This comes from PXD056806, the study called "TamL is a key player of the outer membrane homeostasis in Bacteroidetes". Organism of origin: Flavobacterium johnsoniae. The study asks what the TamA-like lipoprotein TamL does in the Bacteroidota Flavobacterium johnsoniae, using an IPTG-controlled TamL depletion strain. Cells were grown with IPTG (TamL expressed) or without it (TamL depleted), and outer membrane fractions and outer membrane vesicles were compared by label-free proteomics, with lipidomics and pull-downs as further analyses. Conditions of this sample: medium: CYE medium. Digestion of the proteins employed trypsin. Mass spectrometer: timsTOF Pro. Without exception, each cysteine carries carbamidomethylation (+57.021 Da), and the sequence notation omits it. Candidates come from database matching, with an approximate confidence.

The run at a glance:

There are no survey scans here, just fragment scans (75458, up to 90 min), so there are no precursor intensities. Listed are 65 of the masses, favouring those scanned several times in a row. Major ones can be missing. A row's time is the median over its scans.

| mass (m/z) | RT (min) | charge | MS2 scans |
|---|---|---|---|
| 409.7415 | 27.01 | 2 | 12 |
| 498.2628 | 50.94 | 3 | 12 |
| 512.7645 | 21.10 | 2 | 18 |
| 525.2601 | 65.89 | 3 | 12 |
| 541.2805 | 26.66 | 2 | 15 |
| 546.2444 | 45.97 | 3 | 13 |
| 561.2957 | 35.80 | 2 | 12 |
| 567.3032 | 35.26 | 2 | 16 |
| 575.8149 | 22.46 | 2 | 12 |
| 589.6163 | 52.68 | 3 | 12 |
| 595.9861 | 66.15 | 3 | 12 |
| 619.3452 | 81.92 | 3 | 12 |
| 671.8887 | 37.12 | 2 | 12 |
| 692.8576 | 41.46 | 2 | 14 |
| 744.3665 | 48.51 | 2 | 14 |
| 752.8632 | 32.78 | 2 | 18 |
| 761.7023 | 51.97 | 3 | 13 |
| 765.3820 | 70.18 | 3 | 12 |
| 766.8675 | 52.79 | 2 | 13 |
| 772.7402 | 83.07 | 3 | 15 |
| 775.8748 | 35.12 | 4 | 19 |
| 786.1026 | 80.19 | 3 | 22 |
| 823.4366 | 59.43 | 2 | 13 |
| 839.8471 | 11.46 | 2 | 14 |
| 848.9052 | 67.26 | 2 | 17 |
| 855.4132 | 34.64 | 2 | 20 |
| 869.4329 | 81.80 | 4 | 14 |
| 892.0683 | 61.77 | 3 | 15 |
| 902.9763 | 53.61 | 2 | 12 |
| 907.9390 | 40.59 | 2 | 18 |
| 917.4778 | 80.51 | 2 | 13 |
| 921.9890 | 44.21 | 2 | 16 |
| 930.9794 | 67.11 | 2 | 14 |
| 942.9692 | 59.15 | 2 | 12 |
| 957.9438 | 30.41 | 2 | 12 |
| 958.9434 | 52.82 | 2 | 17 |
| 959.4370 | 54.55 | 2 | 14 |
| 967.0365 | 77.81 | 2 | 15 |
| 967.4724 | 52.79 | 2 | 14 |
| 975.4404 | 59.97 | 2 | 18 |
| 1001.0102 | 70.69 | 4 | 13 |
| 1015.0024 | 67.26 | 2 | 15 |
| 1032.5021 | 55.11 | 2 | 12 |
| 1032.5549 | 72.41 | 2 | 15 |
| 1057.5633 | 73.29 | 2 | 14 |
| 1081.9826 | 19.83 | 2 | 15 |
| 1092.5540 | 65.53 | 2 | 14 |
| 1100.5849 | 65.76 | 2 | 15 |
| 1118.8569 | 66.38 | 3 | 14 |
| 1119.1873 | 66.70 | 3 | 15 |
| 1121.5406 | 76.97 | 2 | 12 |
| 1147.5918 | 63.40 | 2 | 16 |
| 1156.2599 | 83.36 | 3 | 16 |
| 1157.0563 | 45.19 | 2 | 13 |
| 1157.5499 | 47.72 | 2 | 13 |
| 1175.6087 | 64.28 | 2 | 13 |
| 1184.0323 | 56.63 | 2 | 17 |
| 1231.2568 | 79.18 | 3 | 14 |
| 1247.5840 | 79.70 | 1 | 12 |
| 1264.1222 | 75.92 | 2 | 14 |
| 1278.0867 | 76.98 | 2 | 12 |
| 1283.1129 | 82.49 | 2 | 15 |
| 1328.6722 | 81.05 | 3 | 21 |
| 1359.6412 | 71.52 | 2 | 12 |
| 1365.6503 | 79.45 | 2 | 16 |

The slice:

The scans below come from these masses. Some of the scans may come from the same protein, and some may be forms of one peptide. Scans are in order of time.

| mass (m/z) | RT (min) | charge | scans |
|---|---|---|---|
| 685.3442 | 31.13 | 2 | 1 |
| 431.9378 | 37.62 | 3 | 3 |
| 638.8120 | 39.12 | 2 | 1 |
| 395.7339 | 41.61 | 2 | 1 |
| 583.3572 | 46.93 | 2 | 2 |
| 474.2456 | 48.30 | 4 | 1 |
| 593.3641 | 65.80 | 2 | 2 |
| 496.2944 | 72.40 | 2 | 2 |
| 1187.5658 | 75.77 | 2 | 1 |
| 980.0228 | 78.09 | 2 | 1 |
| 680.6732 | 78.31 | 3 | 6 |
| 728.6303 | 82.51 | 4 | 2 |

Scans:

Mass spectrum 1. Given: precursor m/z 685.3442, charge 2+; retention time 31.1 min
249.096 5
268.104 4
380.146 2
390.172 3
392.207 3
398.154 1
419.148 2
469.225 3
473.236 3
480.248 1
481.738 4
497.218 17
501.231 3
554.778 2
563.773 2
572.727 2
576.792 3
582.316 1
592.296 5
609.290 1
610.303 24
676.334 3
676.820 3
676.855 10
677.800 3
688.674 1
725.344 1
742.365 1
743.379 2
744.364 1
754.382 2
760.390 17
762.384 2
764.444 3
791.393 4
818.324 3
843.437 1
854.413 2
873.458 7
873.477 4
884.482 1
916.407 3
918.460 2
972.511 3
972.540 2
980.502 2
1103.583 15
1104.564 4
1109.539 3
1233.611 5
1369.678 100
Labelled peaks:
y7	760.390
y8 +L	873.458
y9 +V	972.540
y10 +M	1103.583
b3 +HEM	398.154
b4 +V	497.218
b5 +L	610.303
b9	980.502
b10 +E	1109.539
y7-H2O	742.365
b2-H2O	249.096
b3-H2O	380.146
b5-H2O	592.296
b9-H2O^2	481.738
a4	469.225
precursor-H2O^2	676.334
precursor-NH3^2	676.820
precursor	1369.678
Likeliest peptide: HEMVLPSSVENK, 99%

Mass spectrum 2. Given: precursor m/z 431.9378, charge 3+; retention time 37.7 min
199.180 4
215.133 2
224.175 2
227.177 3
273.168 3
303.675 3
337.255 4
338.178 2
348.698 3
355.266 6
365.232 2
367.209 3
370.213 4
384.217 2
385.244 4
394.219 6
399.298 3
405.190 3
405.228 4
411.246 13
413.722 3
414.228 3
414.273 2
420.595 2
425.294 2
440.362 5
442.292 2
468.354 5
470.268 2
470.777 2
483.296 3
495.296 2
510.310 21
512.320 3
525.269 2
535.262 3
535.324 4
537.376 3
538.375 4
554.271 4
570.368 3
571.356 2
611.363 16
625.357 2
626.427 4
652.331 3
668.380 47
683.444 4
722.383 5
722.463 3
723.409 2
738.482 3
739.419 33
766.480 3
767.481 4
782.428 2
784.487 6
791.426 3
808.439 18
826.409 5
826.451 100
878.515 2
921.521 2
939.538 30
Labelled peaks:
y3 +HVR	411.246
y4 +V	510.310
y5 +T	611.363
y6 +G	668.380
y7 +A	739.419
y7^2	370.213
y8 +S	826.451
y8^2	413.722
y9 +I	939.538
y9^2	470.268
b3 +KLL	355.266
b4 +I	468.354
b6 +SA	626.427
b7 +G	683.444
b8 +T	784.487
b9^2 +V	442.292
y3-NH3	394.219
y7-NH3	722.383
y8-H2O	808.439
y9-H2O	921.521
b2-H2O	224.175
b3-H2O	337.255
b5-H2O	537.376
b8-H2O	766.480
a4	440.362
int(LISA)	385.244
y8^2 13C	414.228
Likeliest peptide: KLLISAGTVHVR, 99%

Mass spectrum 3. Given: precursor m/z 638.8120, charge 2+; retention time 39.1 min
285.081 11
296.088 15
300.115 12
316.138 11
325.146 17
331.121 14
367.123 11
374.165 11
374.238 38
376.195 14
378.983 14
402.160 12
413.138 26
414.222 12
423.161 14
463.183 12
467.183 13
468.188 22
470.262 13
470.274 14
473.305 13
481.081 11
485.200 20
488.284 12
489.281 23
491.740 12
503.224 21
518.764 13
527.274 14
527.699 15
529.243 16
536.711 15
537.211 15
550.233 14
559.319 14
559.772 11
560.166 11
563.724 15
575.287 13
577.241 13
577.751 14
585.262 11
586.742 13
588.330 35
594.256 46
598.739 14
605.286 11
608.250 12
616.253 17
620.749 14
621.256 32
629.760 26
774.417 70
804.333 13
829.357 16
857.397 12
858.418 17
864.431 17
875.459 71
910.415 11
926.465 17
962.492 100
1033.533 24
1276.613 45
Labelled peaks:
y3 +VQK	374.238
y4 +V	473.305
y5 +D	588.330
y6 +W	774.417
y7 +T	875.459
y8 +S	962.492
y9 +A	1033.533
b5	402.160
b6-H2O	485.200
a5	374.165
precursor	1276.613
int(GDAS)	331.121
Likeliest peptide: AGDASTWDVVQK, 99%

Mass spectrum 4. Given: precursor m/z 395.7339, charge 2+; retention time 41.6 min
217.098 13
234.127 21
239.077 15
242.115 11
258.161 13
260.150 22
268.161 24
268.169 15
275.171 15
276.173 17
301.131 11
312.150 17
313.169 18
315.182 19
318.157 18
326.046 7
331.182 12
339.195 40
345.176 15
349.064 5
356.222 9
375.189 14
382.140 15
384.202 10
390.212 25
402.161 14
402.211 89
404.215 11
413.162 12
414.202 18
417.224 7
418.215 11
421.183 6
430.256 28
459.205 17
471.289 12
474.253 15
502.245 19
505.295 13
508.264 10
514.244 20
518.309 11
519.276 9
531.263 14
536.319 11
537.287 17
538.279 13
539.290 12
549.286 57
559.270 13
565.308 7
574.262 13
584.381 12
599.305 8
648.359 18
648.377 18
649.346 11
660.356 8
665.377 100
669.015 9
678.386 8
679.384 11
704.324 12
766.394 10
Labelled peaks: none
Likeliest peptide: not identified

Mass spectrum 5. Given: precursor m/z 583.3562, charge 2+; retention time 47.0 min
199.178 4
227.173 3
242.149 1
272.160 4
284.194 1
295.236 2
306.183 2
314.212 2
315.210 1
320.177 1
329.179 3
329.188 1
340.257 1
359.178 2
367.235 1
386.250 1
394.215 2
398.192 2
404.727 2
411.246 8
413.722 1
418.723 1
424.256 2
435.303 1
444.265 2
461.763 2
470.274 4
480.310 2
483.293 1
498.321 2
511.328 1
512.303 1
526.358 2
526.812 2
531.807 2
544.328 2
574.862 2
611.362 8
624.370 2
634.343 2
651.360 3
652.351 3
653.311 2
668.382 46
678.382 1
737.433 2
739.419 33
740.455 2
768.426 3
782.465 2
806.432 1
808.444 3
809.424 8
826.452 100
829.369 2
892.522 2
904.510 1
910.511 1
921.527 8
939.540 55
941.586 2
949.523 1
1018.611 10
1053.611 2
Against scan 2, this peptide measures about 128.09 Da lighter. The peaks in common include that scan's y3, y5, y6, y7, y8, y8^2, y9 and y9^2. Moved by the same mass: that scan's b3 to 227.173 (b2 here), b4 to 340.257 (b3 here), b6 to 498.321 (b5 here).
Labelled peaks:
y3 +HVR	411.246
y5 +TV	611.362
y5^2	306.183
y6 +G	668.382
y7 +A	739.419
y8 +S	826.452
y8^2	413.722
y9 +I	939.540
y9^2	470.274
y10^2 +L	526.812
b2 +LL	227.173
b3 +I	340.257
b5 +SA	498.321
b9	892.522
y3-NH3	394.215
y6-NH3	651.360
y8-H2O	808.444
y8-NH3	809.424
y8-H2O^2	404.727
y9-H2O	921.527
y9-NH3^2	461.763
b5-H2O	480.310
a2	199.178
int(ISA)	272.160
int(ISAG)	329.179
Likeliest peptide: LLISAGTVHVR, 99%

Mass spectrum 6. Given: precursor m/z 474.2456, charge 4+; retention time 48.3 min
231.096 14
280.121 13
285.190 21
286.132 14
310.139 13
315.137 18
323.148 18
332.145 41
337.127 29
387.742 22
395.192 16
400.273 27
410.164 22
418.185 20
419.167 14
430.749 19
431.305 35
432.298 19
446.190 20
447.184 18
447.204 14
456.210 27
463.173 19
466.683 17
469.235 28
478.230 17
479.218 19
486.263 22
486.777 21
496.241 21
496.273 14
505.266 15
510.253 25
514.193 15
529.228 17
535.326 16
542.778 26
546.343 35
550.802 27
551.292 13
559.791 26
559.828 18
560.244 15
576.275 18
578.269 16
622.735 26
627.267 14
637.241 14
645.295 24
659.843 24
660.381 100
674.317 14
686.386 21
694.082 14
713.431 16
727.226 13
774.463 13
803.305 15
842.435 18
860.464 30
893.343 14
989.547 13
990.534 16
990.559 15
Labelled peaks:
y3 +KKR	431.305
y4 +D	546.343
y5 +N	660.381
y7^2 +SI	430.749
y8 +E	989.547
y9^2 +E	559.791
y11^2 +SL	659.843
b2 +TE	231.096
b3 +T	332.145
b5 +MI	576.275
y8-H2O^2	486.263
b6-H2O	645.295
y8 13C	990.559
Likeliest peptide: TETMISLEESINDKKR, 99%

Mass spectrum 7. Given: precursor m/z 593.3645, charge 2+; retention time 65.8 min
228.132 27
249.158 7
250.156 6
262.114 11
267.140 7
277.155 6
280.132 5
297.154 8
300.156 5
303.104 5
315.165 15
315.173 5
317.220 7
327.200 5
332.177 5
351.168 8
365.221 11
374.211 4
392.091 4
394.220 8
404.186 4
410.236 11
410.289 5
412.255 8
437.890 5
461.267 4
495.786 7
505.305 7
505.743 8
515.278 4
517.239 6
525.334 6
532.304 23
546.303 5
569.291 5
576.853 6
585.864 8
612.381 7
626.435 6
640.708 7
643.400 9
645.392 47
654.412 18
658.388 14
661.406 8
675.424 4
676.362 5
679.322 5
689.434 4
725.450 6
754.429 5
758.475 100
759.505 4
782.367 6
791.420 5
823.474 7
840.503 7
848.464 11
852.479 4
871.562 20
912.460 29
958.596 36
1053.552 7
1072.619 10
Labelled peaks:
y4	461.267
y5 +A	532.304
y6 +L	645.392
y7 +L	758.475
y8 +I	871.562
y9 +S	958.596
y10 +N	1072.619
b2 +LN	228.132
b3 +S	315.165
b6 +ILL	654.412
b7 +A	725.450
y5-NH3	515.278
b3-H2O	297.154
b4-H2O	410.236
int(LLAN)	412.255
Likeliest peptide: LNSILLANISK, 99%

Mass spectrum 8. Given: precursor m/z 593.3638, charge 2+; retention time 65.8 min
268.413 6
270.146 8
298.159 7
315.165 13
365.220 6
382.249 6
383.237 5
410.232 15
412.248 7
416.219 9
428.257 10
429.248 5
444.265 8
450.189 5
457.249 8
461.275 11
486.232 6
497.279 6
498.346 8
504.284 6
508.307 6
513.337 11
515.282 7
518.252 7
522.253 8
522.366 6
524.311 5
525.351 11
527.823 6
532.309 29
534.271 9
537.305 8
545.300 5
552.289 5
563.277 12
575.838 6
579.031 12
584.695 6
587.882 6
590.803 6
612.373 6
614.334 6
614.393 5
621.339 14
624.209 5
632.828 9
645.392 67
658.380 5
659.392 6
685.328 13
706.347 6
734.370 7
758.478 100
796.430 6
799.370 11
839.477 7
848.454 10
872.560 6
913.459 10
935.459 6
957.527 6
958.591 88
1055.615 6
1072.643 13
Same precursor as scan 7 and at about the same time. The peaks in common include scan 7's b3, y4, y5, y6, y7, y9 and y10.
Labelled peaks:
y4	461.275
y5 +A	532.309
y6 +L	645.392
y7 +L	758.478
y9 +SI	958.591
y10 +N	1072.643
b3 +LNS	315.165
b4 +I	428.257
y5-NH3	515.282
y10-NH3	1055.615
y10-H2O^2	527.823
b4-H2O	410.232
b5-NH3	524.311
Likeliest peptide: LNSILLANISK, 99%

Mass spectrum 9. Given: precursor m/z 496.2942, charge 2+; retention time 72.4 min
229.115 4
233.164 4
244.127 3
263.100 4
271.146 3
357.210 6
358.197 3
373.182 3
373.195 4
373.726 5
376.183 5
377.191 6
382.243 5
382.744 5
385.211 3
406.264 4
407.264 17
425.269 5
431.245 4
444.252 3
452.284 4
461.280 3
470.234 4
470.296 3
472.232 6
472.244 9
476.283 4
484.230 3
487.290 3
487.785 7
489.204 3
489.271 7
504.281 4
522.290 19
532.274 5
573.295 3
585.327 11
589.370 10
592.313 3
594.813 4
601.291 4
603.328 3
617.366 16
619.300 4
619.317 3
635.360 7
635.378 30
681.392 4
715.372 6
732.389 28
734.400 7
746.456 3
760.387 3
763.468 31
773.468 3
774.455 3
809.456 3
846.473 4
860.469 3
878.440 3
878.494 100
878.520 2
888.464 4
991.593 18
Labelled peaks:
y3 +FIK	407.264
y5 +DI	635.378
y6 +K	763.468
y6^2	382.243
y7 +D	878.494
b2 +ID	229.115
b3 +K	357.210
b4 +D	472.244
b5 +I	585.327
b6 +F	732.389
y5-H2O	617.366
y6-NH3	746.456
y6-NH3^2	373.726
y7-NH3^2	431.245
b6-NH3	715.372
precursor-H2O^2	487.290
precursor-NH3^2	487.785
int(DK)	244.127
int(DIF)	376.183
int(DIFI)	489.271
int(KDIF)	504.281
Likeliest peptide: IDKDIFIK, 99%

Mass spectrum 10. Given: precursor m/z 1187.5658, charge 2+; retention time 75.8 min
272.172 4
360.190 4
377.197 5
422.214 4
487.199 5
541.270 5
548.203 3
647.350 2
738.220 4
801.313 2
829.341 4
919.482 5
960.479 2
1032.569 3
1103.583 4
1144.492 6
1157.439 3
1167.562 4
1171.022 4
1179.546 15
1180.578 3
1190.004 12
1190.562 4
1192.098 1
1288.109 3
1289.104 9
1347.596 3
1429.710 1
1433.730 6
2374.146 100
Labelled peaks:
y6	647.350
b4	541.270
b10	1144.492
b3-H2O	360.190
precursor	2374.146
Likeliest peptide: LTYYEGTNMAQAAAELSALSNR, 60%

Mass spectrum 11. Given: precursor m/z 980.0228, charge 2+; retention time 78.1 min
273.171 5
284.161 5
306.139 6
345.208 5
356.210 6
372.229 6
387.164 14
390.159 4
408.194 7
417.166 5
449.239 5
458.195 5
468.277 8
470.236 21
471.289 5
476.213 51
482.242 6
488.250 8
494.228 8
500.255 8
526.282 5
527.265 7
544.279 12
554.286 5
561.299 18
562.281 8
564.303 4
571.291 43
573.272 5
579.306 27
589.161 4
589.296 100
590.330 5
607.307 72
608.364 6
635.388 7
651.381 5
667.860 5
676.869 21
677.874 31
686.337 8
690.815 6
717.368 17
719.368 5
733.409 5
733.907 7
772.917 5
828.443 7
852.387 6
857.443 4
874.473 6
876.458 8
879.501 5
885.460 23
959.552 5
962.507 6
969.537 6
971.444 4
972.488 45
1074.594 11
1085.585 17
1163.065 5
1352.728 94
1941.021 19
Labelled peaks:
y7	717.368
y9 +PA	885.460
y10 +S	972.488
y11 +L	1085.585
y14 +PGL	1352.728
y14^2	676.869
y15^2 +I	733.409
b3 +ASF	306.139
b5 +TS	494.228
b6 +I	607.307
b9 +PGL	874.473
b11 +LS	1074.594
y14-H2O^2	667.860
b5-H2O	476.213
b6-H2O	589.296
b10-H2O	969.537
int(FTSI)	449.239
int(PAPFG)	470.236
int(PAPFGG)	527.265
y15^2 13C	733.907
Likeliest peptide: ASFTSIPGLLSPAPFGGSPR, 90%

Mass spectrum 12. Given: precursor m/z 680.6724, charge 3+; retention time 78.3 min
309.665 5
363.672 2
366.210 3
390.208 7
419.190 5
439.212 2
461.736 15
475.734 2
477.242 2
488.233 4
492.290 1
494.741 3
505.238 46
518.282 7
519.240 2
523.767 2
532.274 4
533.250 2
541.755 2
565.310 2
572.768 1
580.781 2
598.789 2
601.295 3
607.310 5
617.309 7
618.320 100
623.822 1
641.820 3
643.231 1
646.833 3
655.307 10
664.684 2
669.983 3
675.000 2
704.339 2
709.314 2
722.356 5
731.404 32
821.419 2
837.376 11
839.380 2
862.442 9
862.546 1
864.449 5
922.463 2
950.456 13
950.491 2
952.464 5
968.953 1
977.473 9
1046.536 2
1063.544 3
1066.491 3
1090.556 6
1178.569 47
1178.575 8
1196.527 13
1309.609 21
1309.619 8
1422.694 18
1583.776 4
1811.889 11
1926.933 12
Labelled peaks:
y3 +NTR	390.208
y4 +D	505.238
y5 +I	618.320
y5^2	309.665
y6 +L	731.404
y6^2	366.210
y7 +M	862.442
y8 +D	977.473
y9 +L	1090.556
y13	1583.776
y15 +EV	1811.889
y16 +D	1926.933
b6	709.314
b7 +Q	837.376
b7^2	419.190
b8 +I	950.456
b8^2	475.734
b9 +L	1063.544
b9^2	532.274
b10 +D	1178.569
b11 +M	1309.609
b11^2	655.307
b12 +L	1422.694
y5-NH3	601.295
b4-H2O	439.212
b9-NH3^2	523.767
b10-H2O^2	580.781
a8	922.463
precursor-NH3^3	675.000
int(HQIL)	492.290
Likeliest peptide: LDEVDHQILDMLIDNTR, 99%

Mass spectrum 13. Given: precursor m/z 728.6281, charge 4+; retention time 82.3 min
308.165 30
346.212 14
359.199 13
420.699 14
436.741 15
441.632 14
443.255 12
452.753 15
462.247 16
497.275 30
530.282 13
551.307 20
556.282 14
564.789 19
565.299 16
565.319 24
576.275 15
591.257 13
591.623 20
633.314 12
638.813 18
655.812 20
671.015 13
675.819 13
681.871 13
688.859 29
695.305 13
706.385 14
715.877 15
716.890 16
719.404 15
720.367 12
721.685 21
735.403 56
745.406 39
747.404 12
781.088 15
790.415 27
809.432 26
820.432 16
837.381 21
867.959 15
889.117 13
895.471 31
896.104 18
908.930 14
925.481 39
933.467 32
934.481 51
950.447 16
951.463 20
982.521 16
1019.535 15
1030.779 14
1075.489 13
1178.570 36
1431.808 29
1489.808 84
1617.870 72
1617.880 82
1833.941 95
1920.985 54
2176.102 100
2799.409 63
Compared with scan 12, this peptide measures about 871.49 Da heavier. Recurring here: scan 12's b7, b8 and b10. Moved by the same mass, divided by the ion's charge: that scan's y5 to 1489.808 (y13 here), y5^2 to 745.406 (y13^2 here).
Labelled peaks:
y12^2	688.859
y13 +I	1489.808
y13^2	745.406
y13^3	497.275
b7	837.381
b8 +I	950.447
b10 +LD	1178.570
b16^2	933.467
y5-NH3	530.282
y8-H2O^2	436.741
y10-H2O^2	565.319
Likeliest peptide: LDEVDHQILDMLIDNTRVPFTDIAK, 90%

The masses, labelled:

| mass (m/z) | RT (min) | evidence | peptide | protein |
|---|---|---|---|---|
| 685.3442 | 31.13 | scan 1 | HEMVLPSSVENK | AAA ATPase, central domain protein (A5FGK6) |
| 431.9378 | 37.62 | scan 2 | KLLISAGTVHVR | Transcriptional regulator (A0A1B2U4Y1) |
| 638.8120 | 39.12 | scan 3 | AGDASTWDVVQK | Acriflavin resistance protein (A5FBY4) |
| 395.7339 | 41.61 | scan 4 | unknown | - |
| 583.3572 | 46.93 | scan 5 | LLISAGTVHVR | Transcriptional regulator (A0A1B2U4Y1) |
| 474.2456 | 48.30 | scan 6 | TETMISLEESINDKKR | Transcriptional regulator (A0A1B2U4Y1) |
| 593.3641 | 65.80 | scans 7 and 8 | LNSILLANISK | AAA ATPase, central domain protein (A5FGK6) |
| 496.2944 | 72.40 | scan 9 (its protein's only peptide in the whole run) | IDKDIFIK | Peptidase M16 (A0A1J7BYG2) (rests on one peptide) |
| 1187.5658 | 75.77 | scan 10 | LTYYEGTNMAQAAAELSALSNR (uncertain) | Acriflavin resistance protein (A5FBY4), if the peptide is right |
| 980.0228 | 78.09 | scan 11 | ASFTSIPGLLSPAPFGGSPR | Acriflavin resistance protein (A5FBY4) |
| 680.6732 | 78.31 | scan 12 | LDEVDHQILDMLIDNTR | Transcriptional regulator (A0A1B2U4Y1) |
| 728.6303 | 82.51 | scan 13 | LDEVDHQILDMLIDNTRVPFTDIAK | Transcriptional regulator (A0A1B2U4Y1) |

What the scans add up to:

- Scans 1, 7 and 8: 2 peptides of AAA ATPase, central domain protein (Fjoh_2640, A5FGK6). These scans cover residues 44-54 and 93-104 of its 332 residues.
- Scans 2, 5, 6, 12 and 13: 5 peptides of Transcriptional regulator (BKM63_18305, A0A1B2U4Y1). These scans cover residues 6-42 and 135-150 of its 159 residues.
- Scans 3 and 11: 2 peptides of Acriflavin resistance protein (Fjoh_4285, A5FBY4). These scans cover residues 163-182 and 287-298 of its 1095 residues. Scan 10 may belong here too.